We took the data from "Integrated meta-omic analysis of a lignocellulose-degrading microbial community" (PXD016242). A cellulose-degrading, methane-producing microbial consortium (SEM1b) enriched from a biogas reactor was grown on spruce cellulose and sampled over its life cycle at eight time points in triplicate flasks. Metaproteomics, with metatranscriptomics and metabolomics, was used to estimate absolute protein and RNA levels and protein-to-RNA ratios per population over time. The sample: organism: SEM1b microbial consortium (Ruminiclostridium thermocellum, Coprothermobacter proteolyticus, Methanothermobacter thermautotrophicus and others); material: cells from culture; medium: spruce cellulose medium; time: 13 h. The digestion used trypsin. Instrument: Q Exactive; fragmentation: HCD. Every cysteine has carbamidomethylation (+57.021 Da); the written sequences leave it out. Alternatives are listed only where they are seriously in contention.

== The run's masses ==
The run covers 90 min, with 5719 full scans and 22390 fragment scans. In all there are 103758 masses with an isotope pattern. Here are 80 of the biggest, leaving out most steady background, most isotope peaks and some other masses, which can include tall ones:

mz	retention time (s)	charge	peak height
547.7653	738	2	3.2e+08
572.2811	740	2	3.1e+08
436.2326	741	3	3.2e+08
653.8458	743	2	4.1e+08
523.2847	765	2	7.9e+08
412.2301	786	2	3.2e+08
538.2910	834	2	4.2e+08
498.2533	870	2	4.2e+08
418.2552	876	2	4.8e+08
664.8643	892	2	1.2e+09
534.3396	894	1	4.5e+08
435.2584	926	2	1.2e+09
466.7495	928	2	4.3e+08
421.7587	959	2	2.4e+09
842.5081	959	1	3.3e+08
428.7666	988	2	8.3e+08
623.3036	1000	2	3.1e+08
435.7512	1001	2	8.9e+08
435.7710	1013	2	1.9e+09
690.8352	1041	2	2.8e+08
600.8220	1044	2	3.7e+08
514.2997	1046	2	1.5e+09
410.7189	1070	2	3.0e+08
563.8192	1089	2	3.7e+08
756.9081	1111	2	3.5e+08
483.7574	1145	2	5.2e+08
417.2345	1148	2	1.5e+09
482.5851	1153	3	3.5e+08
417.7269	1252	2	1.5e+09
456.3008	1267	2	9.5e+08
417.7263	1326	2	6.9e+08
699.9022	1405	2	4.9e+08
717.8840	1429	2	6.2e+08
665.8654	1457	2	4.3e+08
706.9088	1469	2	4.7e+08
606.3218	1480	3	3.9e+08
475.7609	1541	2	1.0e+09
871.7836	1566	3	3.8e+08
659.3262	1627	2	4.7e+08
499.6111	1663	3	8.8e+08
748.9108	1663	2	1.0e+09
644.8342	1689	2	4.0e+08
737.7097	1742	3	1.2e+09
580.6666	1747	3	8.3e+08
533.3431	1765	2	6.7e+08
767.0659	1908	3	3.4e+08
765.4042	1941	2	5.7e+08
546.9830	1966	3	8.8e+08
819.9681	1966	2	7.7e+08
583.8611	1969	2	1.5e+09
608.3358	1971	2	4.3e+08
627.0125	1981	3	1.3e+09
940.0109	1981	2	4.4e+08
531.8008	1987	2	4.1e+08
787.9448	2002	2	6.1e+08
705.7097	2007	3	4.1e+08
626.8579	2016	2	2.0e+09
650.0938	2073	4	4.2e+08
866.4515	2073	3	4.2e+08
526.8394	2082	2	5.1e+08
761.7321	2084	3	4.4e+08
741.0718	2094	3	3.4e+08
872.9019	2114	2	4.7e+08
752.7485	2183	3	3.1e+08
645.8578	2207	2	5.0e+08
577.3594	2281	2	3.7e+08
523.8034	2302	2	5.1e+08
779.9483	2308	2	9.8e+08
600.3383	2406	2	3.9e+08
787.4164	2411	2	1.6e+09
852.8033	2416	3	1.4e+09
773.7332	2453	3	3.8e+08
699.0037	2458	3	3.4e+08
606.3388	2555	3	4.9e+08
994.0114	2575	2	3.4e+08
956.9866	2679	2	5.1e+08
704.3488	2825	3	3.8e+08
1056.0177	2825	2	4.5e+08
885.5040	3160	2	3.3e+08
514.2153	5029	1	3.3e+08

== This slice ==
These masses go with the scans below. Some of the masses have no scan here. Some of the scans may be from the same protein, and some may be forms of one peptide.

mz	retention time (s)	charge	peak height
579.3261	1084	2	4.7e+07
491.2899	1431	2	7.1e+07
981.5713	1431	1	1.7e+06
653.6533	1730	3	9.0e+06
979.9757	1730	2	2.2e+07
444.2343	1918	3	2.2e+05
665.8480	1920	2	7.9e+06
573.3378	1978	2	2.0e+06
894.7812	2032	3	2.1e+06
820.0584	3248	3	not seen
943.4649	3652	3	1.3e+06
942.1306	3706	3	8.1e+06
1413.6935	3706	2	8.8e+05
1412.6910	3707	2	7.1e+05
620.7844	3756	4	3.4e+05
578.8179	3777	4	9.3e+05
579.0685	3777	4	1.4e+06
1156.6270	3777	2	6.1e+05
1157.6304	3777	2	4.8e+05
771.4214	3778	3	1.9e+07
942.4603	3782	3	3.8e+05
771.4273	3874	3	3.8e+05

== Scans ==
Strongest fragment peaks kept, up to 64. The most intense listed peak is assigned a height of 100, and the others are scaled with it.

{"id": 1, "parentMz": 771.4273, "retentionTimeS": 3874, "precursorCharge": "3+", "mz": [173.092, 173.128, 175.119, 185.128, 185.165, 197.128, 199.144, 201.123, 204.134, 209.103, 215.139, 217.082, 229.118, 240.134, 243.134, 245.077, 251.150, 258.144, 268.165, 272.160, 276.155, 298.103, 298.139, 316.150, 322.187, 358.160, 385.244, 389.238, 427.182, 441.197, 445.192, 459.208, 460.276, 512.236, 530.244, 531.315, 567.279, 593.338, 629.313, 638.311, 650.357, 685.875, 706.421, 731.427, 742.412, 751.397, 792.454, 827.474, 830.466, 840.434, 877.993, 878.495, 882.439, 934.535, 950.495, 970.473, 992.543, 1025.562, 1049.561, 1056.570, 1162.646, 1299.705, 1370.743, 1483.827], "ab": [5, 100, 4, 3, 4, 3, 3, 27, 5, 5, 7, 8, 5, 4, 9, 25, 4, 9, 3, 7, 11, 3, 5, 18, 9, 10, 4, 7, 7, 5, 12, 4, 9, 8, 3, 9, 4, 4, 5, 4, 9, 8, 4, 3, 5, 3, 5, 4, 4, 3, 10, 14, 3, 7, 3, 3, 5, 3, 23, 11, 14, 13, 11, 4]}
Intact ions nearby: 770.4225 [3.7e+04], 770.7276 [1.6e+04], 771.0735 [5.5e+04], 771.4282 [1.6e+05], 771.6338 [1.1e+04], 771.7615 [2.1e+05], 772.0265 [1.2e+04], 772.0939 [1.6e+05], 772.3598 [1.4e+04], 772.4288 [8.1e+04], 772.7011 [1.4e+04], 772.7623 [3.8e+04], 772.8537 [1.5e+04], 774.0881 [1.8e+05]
Assignment: SIDELTAVIAHLGGGFSIAALEK - fairly high, 90%
Protein: Probable butyrate kinase (buk, B5Y8N0, Coprothermobacter proteolyticus)
Peak assignments:
276.155 y2
389.238 y3
460.276 y4
531.315 y5
731.427 y7
878.495 y8
992.543 y10
1049.561 y11
1162.646 y12
1299.705 y13
650.357 y13²⁺
1370.743 y14
685.875 y14²⁺
1483.827 y15
742.412 y15²⁺
827.474 y17²⁺
877.993 y18²⁺
934.535 y19²⁺
1056.570 y21²⁺
201.123 b2
316.150 b3
445.192 b4
258.144 y2-H2O
298.139 b3-H2O
427.182 b4-H2O
173.128 a2
173.092 int. TA
185.128 int. IA
197.128 int. LT-H2O
209.103 int. AH
215.139 int. LT
217.082 int. DE-CO
229.118 int. ID
243.134 int. EL
245.077 int. DE
251.150 int. HL
272.160 int. TAV
322.187 int. IAH
358.160 int. IDE
385.244 int. LTAV
459.208 int. DELT

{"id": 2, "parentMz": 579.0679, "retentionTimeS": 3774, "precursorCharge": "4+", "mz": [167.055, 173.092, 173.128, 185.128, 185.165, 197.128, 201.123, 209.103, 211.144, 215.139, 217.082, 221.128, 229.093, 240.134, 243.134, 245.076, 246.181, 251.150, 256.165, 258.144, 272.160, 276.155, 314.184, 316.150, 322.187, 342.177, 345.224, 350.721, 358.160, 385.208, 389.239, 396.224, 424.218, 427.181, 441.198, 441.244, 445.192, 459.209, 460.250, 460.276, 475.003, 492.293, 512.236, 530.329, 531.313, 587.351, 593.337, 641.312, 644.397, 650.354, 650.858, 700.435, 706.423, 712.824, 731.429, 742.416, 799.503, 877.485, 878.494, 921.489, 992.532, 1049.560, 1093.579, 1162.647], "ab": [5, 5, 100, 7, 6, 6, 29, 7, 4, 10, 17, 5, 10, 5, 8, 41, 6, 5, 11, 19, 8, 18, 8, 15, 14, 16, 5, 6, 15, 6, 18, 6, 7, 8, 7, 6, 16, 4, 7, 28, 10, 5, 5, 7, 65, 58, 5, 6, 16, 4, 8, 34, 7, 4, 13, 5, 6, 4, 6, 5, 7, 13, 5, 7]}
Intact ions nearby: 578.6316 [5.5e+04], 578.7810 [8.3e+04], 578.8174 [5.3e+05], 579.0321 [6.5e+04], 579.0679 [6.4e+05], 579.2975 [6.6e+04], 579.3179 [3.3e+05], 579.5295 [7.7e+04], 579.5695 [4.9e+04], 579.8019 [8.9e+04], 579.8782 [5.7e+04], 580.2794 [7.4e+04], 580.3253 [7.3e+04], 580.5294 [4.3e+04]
Assignment: SIDELTAVIAHLGGGFSIAALEK as its M+1 isotope - high, 99%
Protein: Probable butyrate kinase (buk, B5Y8N0, Coprothermobacter proteolyticus)
Peak assignments:
276.155 y2
389.239 y3
460.276 y4
531.313 y5
644.397 y6
731.429 y7
878.494 y8
992.532 y10
1049.560 y11
1162.647 y12
650.354 y13²⁺
742.416 y15²⁺
201.123 b2
316.150 b3
445.192 b4
258.144 y2-H2O
427.181 b4-H2O
641.312 b6-H2O
173.128 a2
173.092 int. TA
185.128 int. IA
197.128 int. LT-H2O
209.103 int. AH
215.139 int. LT
217.082 int. DE-CO
243.134 int. EL
245.076 int. DE
251.150 int. HL
256.165 int. IAA
272.160 int. TAV
322.187 int. IAH
358.160 int. IDE
385.208 int. AALE
459.209 int. DELT
650.858 y13²⁺ 13C

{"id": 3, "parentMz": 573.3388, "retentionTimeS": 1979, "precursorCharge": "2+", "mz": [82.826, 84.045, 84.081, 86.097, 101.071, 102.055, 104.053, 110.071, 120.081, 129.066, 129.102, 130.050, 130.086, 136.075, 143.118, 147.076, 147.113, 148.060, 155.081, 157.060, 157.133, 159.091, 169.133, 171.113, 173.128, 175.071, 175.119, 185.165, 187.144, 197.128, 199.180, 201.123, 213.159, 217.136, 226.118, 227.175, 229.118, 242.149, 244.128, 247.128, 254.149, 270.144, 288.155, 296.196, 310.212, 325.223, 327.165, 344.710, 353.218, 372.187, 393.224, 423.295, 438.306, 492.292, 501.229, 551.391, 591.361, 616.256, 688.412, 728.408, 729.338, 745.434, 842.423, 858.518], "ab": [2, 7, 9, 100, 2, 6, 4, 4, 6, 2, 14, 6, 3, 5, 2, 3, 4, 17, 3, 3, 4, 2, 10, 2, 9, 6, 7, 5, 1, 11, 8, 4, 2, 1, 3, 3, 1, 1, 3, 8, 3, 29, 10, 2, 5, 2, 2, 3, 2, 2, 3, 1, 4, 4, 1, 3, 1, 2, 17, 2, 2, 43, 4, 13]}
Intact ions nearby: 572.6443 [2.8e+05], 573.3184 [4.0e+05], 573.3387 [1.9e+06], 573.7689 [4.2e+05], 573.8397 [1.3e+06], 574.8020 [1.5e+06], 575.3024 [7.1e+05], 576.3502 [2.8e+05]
Assignment: SSLIGPVVAFR - high, 99%
Protein: Probable butyrate kinase (buk, B5Y8N0, Coprothermobacter proteolyticus)
Peak assignments:
175.119 y1
393.224 y3
492.292 y4
591.361 y5
688.412 y6
344.710 y6²⁺
745.434 y7
858.518 y8
175.071 b2
288.155 b3
728.408 y7-NH3
157.060 b2-H2O
270.144 b3-H2O
147.076 a2
143.118 int. IG-CO
155.081 int. GP
169.133 int. PV-CO
171.113 int. IG
173.128 int. SL-CO
197.128 int. PV
199.180 int. LI-CO
201.123 int. SL
227.175 int. LI
254.149 int. GPV
296.196 int. PVV
353.218 int. GPVV
86.097 imm(L/I)
120.081 imm(F)

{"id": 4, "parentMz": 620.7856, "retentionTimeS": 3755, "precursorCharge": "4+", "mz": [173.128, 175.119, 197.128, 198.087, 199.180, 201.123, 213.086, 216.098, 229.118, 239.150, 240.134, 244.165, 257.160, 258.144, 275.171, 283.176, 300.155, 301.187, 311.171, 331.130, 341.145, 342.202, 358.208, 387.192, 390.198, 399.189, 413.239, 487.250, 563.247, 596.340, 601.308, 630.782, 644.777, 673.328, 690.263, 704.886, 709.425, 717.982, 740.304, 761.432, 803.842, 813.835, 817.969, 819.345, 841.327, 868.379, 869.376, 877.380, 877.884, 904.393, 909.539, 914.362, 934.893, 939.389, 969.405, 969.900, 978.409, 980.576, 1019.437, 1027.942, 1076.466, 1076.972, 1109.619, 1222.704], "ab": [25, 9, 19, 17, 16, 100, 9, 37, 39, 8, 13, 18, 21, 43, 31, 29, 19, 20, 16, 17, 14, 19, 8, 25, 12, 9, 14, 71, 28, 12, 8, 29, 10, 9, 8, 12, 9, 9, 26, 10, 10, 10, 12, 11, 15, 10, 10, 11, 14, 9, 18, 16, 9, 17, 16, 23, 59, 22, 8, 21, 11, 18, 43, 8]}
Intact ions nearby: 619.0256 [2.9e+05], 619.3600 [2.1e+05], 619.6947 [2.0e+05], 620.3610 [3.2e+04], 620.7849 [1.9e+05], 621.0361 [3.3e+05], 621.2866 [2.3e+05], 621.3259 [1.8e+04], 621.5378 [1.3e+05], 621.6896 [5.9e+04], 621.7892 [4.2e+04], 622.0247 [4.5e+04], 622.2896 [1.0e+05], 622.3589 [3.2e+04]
Assignment: AGSLPVSDFVNYIYENWPDQK, carrying a potassium ion in place of a proton (+37.956 Da) at an undetermined site - fairly high, 90%
Protein: Probable butyrate kinase (buk, B5Y8N0, Coprothermobacter proteolyticus)
Peak assignments:
275.171 y2
390.198 y3
487.250 y4
673.328 y5
803.842 y12²⁺
877.380 y13²⁺
934.893 y14²⁺
978.409 y15²⁺
1027.942 y16²⁺
1076.466 y17²⁺
216.098 b3
257.160 y2-H2O
258.144 y2-NH3
868.379 y13-H2O²⁺
969.405 y15-H2O²⁺
969.900 y15-NH3²⁺
1019.437 y16-NH3²⁺
198.087 b3-H2O
311.171 b4-H2O
341.145 int. PDQ
399.189 int. PVSD
877.884 y13²⁺ 13C
1076.972 y17²⁺ 13C

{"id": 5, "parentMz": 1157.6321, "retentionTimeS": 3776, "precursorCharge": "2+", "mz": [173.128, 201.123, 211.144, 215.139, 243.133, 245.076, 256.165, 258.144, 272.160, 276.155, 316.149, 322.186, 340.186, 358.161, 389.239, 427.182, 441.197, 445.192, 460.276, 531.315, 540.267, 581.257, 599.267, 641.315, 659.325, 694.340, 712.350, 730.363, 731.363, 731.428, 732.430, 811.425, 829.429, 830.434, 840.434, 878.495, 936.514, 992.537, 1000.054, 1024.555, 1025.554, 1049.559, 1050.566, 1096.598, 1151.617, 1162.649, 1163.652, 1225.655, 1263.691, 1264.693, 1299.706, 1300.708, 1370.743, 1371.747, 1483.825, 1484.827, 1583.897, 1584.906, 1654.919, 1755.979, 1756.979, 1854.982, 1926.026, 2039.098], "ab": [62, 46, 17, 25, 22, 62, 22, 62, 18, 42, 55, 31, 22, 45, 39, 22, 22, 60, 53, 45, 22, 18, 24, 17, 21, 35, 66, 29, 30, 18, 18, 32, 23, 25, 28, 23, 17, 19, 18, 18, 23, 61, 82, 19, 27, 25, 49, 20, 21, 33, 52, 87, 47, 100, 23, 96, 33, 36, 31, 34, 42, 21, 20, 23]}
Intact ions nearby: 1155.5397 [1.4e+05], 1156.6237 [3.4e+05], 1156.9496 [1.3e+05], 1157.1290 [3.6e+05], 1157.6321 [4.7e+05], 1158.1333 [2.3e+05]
Assignment: SIDELTAVIAHLGGGFSIAALEK as its M+2 isotope - high, 99%
Protein: Probable butyrate kinase (buk, B5Y8N0, Coprothermobacter proteolyticus)
Peak assignments:
276.155 y2
389.239 y3
460.276 y4
531.315 y5
731.428 y7
878.495 y8
992.537 y10
1049.559 y11
1162.649 y12
1299.706 y13
1370.743 y14
1483.825 y15
201.123 b2
316.149 b3
445.192 b4
659.325 b6
730.363 b7
829.429 b8
1263.691 b12
258.144 y2-H2O
427.182 b4-H2O
540.267 b5-H2O
641.315 b6-H2O
712.350 b7-H2O
811.425 b8-H2O
173.128 a2
215.139 int. LT
243.133 int. EL
245.076 int. DE
256.165 int. IAA
272.160 int. TAV
322.186 int. IAH
358.161 int. IDE
731.363 b7 13C
732.430 y7 13C
830.434 b8 13C
1050.566 y11 13C
1163.652 y12 13C
1264.693 b12 13C
1300.708 y13 13C
1371.747 y14 13C
1484.827 y15 13C

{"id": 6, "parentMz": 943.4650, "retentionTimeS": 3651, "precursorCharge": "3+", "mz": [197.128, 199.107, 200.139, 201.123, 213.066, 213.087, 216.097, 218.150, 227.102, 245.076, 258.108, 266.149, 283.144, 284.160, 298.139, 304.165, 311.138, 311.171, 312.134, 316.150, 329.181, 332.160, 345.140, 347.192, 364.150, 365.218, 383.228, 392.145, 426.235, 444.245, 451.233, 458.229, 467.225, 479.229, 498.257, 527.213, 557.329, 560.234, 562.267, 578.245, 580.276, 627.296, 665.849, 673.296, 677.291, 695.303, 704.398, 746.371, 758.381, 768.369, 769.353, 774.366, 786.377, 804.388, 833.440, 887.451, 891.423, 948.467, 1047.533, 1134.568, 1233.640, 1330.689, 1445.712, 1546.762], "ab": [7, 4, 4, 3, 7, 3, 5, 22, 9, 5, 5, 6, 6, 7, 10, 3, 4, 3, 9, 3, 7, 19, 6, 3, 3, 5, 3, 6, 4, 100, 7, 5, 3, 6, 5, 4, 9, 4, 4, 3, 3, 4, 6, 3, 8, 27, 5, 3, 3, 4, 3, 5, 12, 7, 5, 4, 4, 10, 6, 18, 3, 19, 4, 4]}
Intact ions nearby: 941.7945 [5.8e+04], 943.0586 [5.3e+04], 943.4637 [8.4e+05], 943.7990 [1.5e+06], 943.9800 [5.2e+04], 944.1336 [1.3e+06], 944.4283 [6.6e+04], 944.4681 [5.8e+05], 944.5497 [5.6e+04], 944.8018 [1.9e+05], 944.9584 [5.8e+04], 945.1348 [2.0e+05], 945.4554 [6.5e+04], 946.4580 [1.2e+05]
Assignment: LSQEW[Trp->Kynurenin]GVPAYFTDPVSVDEFIPEAK - fairly high, 85%
Protein: Probable butyrate kinase (buk, B5Y8N0, Coprothermobacter proteolyticus)
Peak assignments:
218.150 y2
347.192 y3
444.245 y4
557.329 y5
704.398 y6
833.440 y7
948.467 y8
1047.533 y9
1134.568 y10
1233.640 y11
1330.689 y12
665.849 y12²⁺
1445.712 y13
1546.762 y14
201.123 b2
329.181 b3
458.229 b4
804.388 b7
200.139 y2-H2O
426.235 y4-H2O
311.171 b3-H2O
786.377 b7-H2O
197.128 int. VP
199.107 int. PE-CO
213.087 int. DP
216.097 int. SQ
227.102 int. PE
245.076 int. DE
258.108 int. QE
266.149 int. PVS-H2O
283.144 int. YF-CO
284.160 int. PVS
298.139 int. PEA
311.138 int. YF
332.160 int. PAY
345.140 int. SQE
364.150 int. FTD
383.228 int. PVSV
392.145 int. DEF
479.229 int. PAYF
498.257 int. PVSVD
527.213 int. YFTD
580.276 int. PAYFT
627.296 int. PVSVDE
695.303 int. PAYFTD

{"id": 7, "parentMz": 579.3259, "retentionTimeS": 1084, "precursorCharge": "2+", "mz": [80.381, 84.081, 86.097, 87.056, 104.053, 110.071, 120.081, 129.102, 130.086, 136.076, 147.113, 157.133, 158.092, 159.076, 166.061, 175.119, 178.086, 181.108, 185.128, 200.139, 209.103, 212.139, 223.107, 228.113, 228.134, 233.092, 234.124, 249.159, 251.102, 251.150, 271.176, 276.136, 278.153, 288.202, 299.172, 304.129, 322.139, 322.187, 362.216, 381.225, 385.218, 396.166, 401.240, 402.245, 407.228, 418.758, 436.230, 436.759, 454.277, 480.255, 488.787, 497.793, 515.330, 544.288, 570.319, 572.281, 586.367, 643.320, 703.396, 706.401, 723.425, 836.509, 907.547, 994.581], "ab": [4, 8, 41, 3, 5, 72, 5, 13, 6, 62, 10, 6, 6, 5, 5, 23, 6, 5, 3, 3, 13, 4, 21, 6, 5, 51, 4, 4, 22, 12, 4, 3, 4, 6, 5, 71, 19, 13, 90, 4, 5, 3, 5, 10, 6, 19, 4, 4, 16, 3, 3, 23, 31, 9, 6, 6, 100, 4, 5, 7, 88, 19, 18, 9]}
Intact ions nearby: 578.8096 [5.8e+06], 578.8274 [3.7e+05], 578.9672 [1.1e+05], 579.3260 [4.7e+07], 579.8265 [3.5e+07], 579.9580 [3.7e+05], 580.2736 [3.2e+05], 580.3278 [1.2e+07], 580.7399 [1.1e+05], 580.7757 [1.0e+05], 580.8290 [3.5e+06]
Assignment: YSALHALNLR - high, 99%
Protein: Probable butyrate kinase (buk, B5Y8N0, Coprothermobacter proteolyticus)
Peak assignments:
175.119 y1
288.202 y2
402.245 y3
515.330 y4
586.367 y5
723.425 y6
362.216 y6²⁺
836.509 y7
418.758 y7²⁺
907.547 y8
454.277 y8²⁺
994.581 y9
497.793 y9²⁺
251.102 b2
322.139 b3
572.281 b5
643.320 b6
158.092 y1-NH3
271.176 y2-NH3
385.218 y3-NH3
706.401 y6-NH3
488.787 y9-H2O²⁺
233.092 b2-H2O
304.129 b3-H2O
223.107 a2
544.288 a5
570.319 parent-H2O²⁺
157.133 int. AL-CO
159.076 int. SA
181.108 int. HA-CO
185.128 int. AL
200.139 int. LN-CO
209.103 int. HA
228.134 int. LN
251.150 int. LH
299.172 int. ALN
322.187 int. ALH
436.230 int. HALN
86.097 imm(L/I)
87.056 imm(N)
110.071 imm(H)
136.076 imm(Y)

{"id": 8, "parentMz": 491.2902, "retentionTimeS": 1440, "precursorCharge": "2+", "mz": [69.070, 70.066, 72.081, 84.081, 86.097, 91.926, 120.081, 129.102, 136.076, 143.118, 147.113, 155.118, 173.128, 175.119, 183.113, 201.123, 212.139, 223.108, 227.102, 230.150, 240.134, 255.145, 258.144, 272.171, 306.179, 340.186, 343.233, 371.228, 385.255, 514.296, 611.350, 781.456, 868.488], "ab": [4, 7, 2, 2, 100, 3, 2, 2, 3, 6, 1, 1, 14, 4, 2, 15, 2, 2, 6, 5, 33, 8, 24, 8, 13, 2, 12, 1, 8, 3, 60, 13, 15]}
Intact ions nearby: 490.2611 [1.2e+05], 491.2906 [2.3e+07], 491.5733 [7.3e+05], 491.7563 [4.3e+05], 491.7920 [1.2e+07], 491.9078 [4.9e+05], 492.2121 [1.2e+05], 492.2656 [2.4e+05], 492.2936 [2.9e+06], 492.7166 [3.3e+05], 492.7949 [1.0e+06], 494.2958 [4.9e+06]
Assignment: ISGLPEIPR - high, 99%
Protein: Probable butyrate kinase (buk, B5Y8N0, Coprothermobacter proteolyticus)
Peak assignments:
175.119 y1
272.171 y2
385.255 y3
514.296 y4
611.350 y5
306.179 y5²⁺
781.456 y7
868.488 y8
201.123 b2
258.144 b3
371.228 b4
255.145 y2-NH3
183.113 b2-H2O
240.134 b3-H2O
173.128 a2
230.150 a3
343.233 a4
227.102 int. PE
340.186 int. LPE
70.066 imm(P)
86.097 imm(L/I)

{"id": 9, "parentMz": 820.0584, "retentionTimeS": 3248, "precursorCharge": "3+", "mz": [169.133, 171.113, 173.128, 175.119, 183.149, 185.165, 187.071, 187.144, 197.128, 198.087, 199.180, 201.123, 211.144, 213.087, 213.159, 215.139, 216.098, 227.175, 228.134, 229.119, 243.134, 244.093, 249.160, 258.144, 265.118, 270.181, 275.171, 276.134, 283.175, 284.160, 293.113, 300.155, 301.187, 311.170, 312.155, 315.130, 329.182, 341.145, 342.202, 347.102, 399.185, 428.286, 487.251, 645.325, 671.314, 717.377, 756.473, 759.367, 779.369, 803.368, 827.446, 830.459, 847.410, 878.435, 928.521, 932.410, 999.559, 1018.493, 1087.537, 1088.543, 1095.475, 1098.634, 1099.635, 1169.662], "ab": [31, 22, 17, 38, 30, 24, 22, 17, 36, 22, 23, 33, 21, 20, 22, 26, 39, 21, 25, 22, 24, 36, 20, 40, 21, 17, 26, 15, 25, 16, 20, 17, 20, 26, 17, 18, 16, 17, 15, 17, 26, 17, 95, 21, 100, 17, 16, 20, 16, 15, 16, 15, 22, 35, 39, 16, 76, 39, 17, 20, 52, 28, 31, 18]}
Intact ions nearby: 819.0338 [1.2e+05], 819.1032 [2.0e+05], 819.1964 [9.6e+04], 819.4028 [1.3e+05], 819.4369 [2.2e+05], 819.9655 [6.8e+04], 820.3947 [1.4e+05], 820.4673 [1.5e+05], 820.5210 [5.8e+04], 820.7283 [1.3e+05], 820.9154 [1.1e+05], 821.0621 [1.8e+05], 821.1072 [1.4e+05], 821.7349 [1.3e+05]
Assignment: AGSLPVSDFVNYIYENW[Oxidation]PDQK - low, 40%
Protein: Probable butyrate kinase (buk, B5Y8N0, Coprothermobacter proteolyticus), if the peptide is right
Peak assignments:
275.171 y2
487.251 y4
803.368 y6
932.410 y7
1095.475 y8
216.098 b3
329.182 b4
1087.537 b11
258.144 y2-NH3
671.314 y5-H2O
198.087 b3-H2O
311.170 b4-H2O
301.187 a4
284.160 int. PVS
341.145 int. PDQ
399.185 int. PVSD
645.325 int. PVSDFV
1088.543 b11 13C

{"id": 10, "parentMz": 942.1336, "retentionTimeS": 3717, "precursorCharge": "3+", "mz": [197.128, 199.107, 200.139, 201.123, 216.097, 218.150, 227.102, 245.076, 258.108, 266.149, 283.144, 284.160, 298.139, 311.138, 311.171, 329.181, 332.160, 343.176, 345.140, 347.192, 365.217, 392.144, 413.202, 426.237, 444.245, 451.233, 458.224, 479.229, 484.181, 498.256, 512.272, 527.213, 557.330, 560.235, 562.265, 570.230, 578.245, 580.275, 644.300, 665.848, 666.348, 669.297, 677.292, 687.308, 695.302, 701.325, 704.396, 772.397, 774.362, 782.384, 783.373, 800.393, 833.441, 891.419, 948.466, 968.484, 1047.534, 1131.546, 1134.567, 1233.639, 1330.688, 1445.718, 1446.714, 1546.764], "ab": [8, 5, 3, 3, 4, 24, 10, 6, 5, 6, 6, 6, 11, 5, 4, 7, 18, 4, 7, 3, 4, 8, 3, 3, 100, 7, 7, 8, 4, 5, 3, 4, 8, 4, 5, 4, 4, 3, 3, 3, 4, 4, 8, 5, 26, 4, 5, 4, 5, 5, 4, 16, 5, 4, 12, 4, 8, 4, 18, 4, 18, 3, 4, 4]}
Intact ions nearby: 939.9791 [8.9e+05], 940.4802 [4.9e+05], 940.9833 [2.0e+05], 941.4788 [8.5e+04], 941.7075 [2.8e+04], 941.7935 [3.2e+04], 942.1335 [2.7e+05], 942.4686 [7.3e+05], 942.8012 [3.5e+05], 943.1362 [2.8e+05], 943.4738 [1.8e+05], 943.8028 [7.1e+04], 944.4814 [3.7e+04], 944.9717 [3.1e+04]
Relative to scan 6, this peptide measures about 3.99 Da lighter. The peaks in common include that scan's y8, y9, y10, y11, y12, y12²⁺, y13 and y14. Moved by the same mass: scan 6's b7 to 800.393.
Assignment: LSQEWGVPAYFTDPVSVDEFIPEAK - high, 99%
Protein: Probable butyrate kinase (buk, B5Y8N0, Coprothermobacter proteolyticus)
Peak assignments:
218.150 y2
347.192 y3
444.245 y4
557.330 y5
704.396 y6
833.441 y7
948.466 y8
1047.534 y9
1134.567 y10
1233.639 y11
1330.688 y12
665.848 y12²⁺
1445.718 y13
1546.764 y14
201.123 b2
329.181 b3
458.224 b4
644.300 b5
701.325 b6
800.393 b7
968.484 b9
1131.546 b10
200.139 y2-H2O
426.237 y4-H2O
311.171 b3-H2O
782.384 b7-H2O
783.373 b7-NH3
772.397 a7
197.128 int. VP
199.107 int. PE-CO
216.097 int. SQ
227.102 int. PE
245.076 int. DE
258.108 int. QE
266.149 int. PVS-H2O
283.144 int. YF-CO
284.160 int. PVS
298.139 int. PEA
311.138 int. YF
332.160 int. PAY
343.176 int. WGV
345.140 int. SQE
392.144 int. DEF
413.202 int. TDPV
479.229 int. PAYF
498.256 int. PVSVD
527.213 int. YFTD
580.275 int. PAYFT
695.302 int. PAYFTD
666.348 y12²⁺ 13C
1446.714 y13 13C

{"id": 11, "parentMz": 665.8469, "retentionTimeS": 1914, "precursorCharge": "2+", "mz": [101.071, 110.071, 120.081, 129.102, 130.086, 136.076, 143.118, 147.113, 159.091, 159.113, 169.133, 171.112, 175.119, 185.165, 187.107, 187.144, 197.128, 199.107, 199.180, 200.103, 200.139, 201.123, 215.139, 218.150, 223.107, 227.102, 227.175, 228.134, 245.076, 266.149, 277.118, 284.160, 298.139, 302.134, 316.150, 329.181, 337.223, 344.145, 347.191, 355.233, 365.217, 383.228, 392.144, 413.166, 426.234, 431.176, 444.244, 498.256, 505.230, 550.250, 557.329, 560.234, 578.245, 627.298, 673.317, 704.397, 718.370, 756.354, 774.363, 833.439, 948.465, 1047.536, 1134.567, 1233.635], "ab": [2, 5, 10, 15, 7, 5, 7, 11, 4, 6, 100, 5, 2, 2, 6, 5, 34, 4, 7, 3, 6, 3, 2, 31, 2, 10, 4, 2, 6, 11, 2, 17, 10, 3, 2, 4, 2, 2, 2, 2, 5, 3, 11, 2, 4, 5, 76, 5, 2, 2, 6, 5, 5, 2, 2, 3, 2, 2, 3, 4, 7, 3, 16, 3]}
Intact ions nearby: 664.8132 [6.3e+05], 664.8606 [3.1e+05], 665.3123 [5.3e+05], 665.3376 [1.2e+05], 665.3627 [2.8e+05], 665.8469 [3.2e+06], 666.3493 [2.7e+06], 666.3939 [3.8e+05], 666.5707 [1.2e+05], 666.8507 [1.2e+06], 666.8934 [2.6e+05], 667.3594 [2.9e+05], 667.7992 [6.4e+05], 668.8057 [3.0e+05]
Relative to scan 10, the neutral mass is about 1493.70 Da lighter. Shared peaks include scan 10's y4, y5, y6, y7, y8, y9, y10 and y11.
Assignment: PVSVDEFIPEAK - high, 99%
Protein: Probable butyrate kinase (buk, B5Y8N0, Coprothermobacter proteolyticus)
Peak assignments:
147.113 y1
218.150 y2
347.191 y3
444.244 y4
557.329 y5
704.397 y6
833.439 y7
948.465 y8
1047.536 y9
1134.567 y10
1233.635 y11
197.128 b2
284.160 b3
383.228 b4
498.256 b5
627.298 b6
774.363 b7
129.102 y1-H2O
130.086 y1-NH3
200.139 y2-H2O
201.123 y2-NH3
329.181 y3-H2O
426.234 y4-H2O
266.149 b3-H2O
365.217 b4-H2O
756.354 b7-H2O
169.133 a2
355.233 a4
159.113 int. VS-CO
187.107 int. VS
199.107 int. PE-CO
227.102 int. PE
245.076 int. DE
277.118 int. EF
298.139 int. PEA
302.134 int. SVD
344.145 int. VDE
392.144 int. DEF
431.176 int. SVDE
505.230 int. DEFI
120.081 imm(F)

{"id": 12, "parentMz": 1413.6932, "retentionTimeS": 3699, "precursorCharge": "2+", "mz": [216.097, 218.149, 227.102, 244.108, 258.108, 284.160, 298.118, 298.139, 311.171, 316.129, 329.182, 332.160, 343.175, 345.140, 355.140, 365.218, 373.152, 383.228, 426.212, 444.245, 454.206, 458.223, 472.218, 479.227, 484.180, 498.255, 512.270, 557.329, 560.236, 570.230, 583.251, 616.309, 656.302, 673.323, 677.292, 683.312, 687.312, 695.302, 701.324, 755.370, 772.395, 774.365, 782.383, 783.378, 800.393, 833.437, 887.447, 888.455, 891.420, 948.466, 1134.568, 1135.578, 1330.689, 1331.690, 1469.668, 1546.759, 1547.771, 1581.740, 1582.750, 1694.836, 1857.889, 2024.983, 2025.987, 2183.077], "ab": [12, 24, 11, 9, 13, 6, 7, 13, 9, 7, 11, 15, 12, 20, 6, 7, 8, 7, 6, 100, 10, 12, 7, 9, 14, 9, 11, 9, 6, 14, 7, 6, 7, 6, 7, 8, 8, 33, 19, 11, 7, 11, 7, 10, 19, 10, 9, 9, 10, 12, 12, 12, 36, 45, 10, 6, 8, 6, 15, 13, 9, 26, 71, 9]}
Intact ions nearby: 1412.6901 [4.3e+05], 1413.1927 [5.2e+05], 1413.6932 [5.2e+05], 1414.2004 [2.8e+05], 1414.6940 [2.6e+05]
Assignment: LSQEWGVPAYFTDPVSVDEFIPEAK as its M+2 isotope - high, 99%
Protein: Probable butyrate kinase (buk, B5Y8N0, Coprothermobacter proteolyticus)
Peak assignments:
218.149 y2
444.245 y4
557.329 y5
833.437 y7
948.466 y8
1134.568 y10
1330.689 y12
1546.759 y14
2024.983 y18
329.182 b3
458.223 b4
701.324 b6
800.393 b7
311.171 b3-H2O
683.312 b6-H2O
782.383 b7-H2O
772.395 a7
284.160 int. PVS
298.139 int. PEA
332.160 int. PAY
343.175 int. WGV
345.140 int. SQE
355.140 int. EWG-H2O
373.152 int. EWG
383.228 int. PVSV
472.218 int. EWGV
479.227 int. PAYF
498.255 int. PVSVD
695.302 int. PAYFTD
1135.578 y10 13C
1331.690 y12 13C
1547.771 y14 13C
2025.987 y18 13C

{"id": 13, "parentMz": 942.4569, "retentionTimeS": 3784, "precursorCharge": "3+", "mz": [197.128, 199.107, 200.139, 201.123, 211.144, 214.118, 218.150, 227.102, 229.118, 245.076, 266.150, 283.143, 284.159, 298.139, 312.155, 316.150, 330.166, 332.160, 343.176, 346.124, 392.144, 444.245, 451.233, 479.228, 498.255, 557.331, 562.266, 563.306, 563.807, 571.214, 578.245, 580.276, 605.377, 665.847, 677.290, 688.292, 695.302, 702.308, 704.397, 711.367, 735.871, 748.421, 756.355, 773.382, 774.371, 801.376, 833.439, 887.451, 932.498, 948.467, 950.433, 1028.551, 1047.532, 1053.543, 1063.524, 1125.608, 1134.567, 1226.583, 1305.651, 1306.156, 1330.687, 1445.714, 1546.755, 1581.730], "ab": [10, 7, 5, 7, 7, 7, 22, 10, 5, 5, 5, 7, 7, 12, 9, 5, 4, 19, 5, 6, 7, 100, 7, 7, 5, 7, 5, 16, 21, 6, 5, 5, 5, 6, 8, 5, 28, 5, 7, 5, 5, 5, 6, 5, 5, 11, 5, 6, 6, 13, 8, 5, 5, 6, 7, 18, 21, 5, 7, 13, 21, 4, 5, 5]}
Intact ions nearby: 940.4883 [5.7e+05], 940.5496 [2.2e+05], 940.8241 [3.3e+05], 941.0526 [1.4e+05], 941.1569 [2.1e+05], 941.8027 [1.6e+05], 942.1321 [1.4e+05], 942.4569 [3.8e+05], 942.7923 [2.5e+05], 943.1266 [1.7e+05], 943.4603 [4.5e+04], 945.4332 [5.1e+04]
Against scan 10, the neutral mass is about 0.97 Da heavier. Shared peaks include scan 10's y7, y8, y9, y10, y12, y12²⁺, y13 and y14. Shifted by that mass: that scan's b6 to 702.308, b7 to 801.376.
Assignment: LSQ[Deamidated]EWGVPAYFTDPVSVDEFIPEAK - high, 98%
Protein: Probable butyrate kinase (buk, B5Y8N0, Coprothermobacter proteolyticus)
Peak assignments:
218.150 y2
444.245 y4
557.331 y5
704.397 y6
833.439 y7
948.467 y8
1047.532 y9
1134.567 y10
1330.687 y12
665.847 y12²⁺
1445.714 y13
1546.755 y14
201.123 b2
330.166 b3
702.308 b6
801.376 b7
200.139 y2-H2O
312.155 b3-H2O
773.382 a7
197.128 int. VP
199.107 int. PE-CO
211.144 int. IP
227.102 int. PE
245.076 int. DE
266.150 int. PVS-H2O
284.159 int. PVS
298.139 int. PEA
332.160 int. PAY
343.176 int. WGV
346.124 int. SQ[Deamidated]E
392.144 int. DEF
479.228 int. PAYF
498.255 int. PVSVD
580.276 int. PAYFT
695.302 int. PAYFTD

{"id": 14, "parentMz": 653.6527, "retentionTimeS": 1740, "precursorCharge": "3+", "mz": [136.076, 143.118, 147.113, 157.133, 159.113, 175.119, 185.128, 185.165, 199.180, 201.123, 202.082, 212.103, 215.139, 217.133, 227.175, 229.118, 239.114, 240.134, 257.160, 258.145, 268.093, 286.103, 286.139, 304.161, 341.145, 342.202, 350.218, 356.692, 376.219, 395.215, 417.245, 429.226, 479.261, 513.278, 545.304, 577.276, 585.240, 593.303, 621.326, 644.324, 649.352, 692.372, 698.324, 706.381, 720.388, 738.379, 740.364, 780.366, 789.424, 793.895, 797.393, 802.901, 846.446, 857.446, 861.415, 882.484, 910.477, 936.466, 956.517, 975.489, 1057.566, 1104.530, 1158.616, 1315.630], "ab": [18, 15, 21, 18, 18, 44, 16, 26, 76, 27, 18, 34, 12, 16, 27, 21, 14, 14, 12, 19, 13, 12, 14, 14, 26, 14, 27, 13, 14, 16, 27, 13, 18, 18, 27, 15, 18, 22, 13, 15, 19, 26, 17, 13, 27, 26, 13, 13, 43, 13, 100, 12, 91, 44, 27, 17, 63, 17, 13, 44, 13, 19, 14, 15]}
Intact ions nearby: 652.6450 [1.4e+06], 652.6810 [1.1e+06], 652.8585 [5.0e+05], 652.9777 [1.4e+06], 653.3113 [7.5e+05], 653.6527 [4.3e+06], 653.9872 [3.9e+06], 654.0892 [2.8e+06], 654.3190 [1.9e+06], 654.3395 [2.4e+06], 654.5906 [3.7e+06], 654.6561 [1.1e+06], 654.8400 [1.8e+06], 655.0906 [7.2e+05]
Assignment: LIDSTNPNEEGPFQLER - high, 99%
Protein: Probable butyrate kinase (buk, B5Y8N0, Coprothermobacter proteolyticus)
Peak assignments:
175.119 y1
304.161 y2
417.245 y3
545.304 y4
692.372 y5
789.424 y6
395.215 y6²⁺
846.446 y7
975.489 y8
1104.530 y9
1315.630 y11
227.175 b2
342.202 b3
644.324 b6
199.180 a2
341.145 int. PNE
Probably co-isolated: VIHENFGIVEGLM[Oxidation]TTVHATTATQK (4+), giving y1 147.113, b3 350.218, y3 376.219, b4 479.261, b5 593.303, y6 649.352, y7 720.388, b7 797.393, y8 857.446, b8 910.477, y9 956.517, y10 1057.566, y11 1158.616

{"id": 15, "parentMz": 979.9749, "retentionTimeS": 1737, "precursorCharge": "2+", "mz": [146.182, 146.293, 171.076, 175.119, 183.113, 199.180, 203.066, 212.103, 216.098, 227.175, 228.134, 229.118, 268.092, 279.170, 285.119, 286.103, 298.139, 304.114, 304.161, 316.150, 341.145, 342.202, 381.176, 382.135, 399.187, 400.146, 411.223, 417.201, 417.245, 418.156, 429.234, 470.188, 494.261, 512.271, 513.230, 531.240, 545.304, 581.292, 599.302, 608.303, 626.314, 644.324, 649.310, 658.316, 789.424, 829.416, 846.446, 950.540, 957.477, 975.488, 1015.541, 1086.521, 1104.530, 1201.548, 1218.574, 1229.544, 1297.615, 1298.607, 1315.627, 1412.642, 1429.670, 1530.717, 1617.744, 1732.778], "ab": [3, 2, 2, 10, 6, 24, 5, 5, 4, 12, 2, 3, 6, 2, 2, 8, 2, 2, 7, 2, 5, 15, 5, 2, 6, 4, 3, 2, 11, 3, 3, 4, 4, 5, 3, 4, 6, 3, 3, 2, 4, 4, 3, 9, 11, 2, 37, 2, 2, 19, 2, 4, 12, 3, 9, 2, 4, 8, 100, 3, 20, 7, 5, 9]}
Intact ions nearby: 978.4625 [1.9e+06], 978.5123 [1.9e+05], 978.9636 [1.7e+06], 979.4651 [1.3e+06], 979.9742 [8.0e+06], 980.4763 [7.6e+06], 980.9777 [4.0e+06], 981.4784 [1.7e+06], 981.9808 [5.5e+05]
Same neutral mass as scan 14, at another charge and at about the same time. Shared peaks include that scan's y2, y3, y4, y6, y7, y8, y9 and y11.
Assignment: LIDSTNPNEEGPFQLER - high, 99%
Protein: Probable butyrate kinase (buk, B5Y8N0, Coprothermobacter proteolyticus)
Peak assignments:
175.119 y1
304.161 y2
417.245 y3
545.304 y4
789.424 y6
846.446 y7
975.488 y8
1104.530 y9
1218.574 y10
1315.627 y11
658.316 y11²⁺
1429.670 y12
1530.717 y13
1617.744 y14
1732.778 y15
227.175 b2
342.202 b3
429.234 b4
644.324 b6
829.416 y7-NH3
957.477 y8-H2O
1086.521 y9-H2O
1201.548 y10-NH3
1297.615 y11-H2O
1298.607 y11-NH3
649.310 y11-H2O²⁺
1412.642 y12-NH3
411.223 b4-H2O
512.271 b5-H2O
626.314 b6-H2O
199.180 a2
203.066 int. DS
212.103 int. NP
216.098 int. TN
229.118 int. ID
286.103 int. DST-H2O
298.139 int. IDS-H2O
304.114 int. DST
316.150 int. IDS
341.145 int. PNE
418.156 int. DSTN
470.188 int. PNEE

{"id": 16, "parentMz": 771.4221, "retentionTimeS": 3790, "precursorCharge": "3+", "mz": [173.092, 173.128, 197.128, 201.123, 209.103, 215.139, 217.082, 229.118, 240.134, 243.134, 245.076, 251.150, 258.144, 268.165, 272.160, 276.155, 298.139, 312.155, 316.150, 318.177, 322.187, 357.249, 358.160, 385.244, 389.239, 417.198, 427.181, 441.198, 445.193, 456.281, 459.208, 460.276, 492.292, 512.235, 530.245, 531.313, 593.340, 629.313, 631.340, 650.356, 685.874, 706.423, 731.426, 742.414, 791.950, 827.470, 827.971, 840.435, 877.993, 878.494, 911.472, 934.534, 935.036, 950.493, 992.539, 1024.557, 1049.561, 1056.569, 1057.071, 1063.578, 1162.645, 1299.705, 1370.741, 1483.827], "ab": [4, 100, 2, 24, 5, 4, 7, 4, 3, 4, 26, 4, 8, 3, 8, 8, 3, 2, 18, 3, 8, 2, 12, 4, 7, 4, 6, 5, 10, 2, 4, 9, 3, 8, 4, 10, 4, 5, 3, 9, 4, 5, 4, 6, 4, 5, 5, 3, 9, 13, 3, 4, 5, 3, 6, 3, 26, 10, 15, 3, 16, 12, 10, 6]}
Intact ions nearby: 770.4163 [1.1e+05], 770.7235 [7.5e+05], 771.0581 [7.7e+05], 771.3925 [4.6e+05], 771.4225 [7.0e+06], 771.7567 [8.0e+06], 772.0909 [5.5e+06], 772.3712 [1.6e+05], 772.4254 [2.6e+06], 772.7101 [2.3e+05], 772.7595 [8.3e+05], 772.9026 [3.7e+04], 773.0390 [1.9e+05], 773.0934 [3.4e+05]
The same precursor as scan 1. The peaks in common include that scan's y14, y14²⁺, y15, y15²⁺, y17²⁺, y18²⁺, y19²⁺ and y21²⁺.
Assignment: SIDELTAVIAHLGGGFSIAALEK - high, 99%
Protein: Probable butyrate kinase (buk, B5Y8N0, Coprothermobacter proteolyticus)
Peak assignments:
276.155 y2
389.239 y3
460.276 y4
531.313 y5
731.426 y7
878.494 y8
992.539 y10
1049.561 y11
1162.645 y12
1299.705 y13
650.356 y13²⁺
1370.741 y14
685.874 y14²⁺
1483.827 y15
742.414 y15²⁺
791.950 y16²⁺
827.470 y17²⁺
877.993 y18²⁺
934.534 y19²⁺
1056.569 y21²⁺
201.123 b2
316.150 b3
445.193 b4
258.144 y2-H2O
298.139 b3-H2O
427.181 b4-H2O
173.128 a2
417.198 a4
173.092 int. TA
197.128 int. LT-H2O
209.103 int. AH
215.139 int. LT
217.082 int. DE-CO
229.118 int. ID
243.134 int. EL
245.076 int. DE
251.150 int. HL
272.160 int. TAV
322.187 int. IAH
358.160 int. IDE
385.244 int. LTAV
459.208 int. DELT
827.971 y17²⁺ 13C
935.036 y19²⁺ 13C
1057.071 y21²⁺ 13C

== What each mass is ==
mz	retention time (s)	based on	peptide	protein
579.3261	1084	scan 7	YSALHALNLR	buk
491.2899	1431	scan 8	ISGLPEIPR	buk
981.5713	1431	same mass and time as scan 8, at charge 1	ISGLPEIPR	buk
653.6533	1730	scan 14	LIDSTNPNEEGPFQLER	buk
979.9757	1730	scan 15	LIDSTNPNEEGPFQLER	buk
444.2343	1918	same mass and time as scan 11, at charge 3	PVSVDEFIPEAK	buk
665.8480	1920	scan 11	PVSVDEFIPEAK	buk
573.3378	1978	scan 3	SSLIGPVVAFR	buk
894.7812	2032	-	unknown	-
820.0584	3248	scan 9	AGSLPVSDFVNYIYENW[Oxidation]PDQK (only a guess)	buk, if the peptide is right
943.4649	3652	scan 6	LSQEW[Trp->Kynurenin]GVPAYFTDPVSVDEFIPEAK	buk
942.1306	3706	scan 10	LSQEWGVPAYFTDPVSVDEFIPEAK	buk
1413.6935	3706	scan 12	LSQEWGVPAYFTDPVSVDEFIPEAK as its M+2 isotope	buk
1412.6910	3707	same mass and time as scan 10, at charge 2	LSQEWGVPAYFTDPVSVDEFIPEAK	buk
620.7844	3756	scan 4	AGSLPVSDFVNYIYENWPDQK, carrying a potassium ion in place of a proton (+37.956 Da) at an undetermined site	buk
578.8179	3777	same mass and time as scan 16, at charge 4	SIDELTAVIAHLGGGFSIAALEK	buk
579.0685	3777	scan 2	SIDELTAVIAHLGGGFSIAALEK as its M+1 isotope	buk
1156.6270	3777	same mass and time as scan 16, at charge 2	SIDELTAVIAHLGGGFSIAALEK	buk
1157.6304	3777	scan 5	SIDELTAVIAHLGGGFSIAALEK as its M+2 isotope	buk
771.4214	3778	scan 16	SIDELTAVIAHLGGGFSIAALEK	buk
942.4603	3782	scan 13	LSQ[Deamidated]EWGVPAYFTDPVSVDEFIPEAK	buk
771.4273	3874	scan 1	SIDELTAVIAHLGGGFSIAALEK	buk

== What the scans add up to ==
- Scans 1, 2, 3, 4, 5, 6, 7, 8, 10, 11, 12, 13, 14, 15 and 16: 8 peptides of Probable butyrate kinase (buk, B5Y8N0, Coprothermobacter proteolyticus). These scans cover residues 114-168, 181-203 and 206-243 of its 366 residues. Scan 9 may belong here too.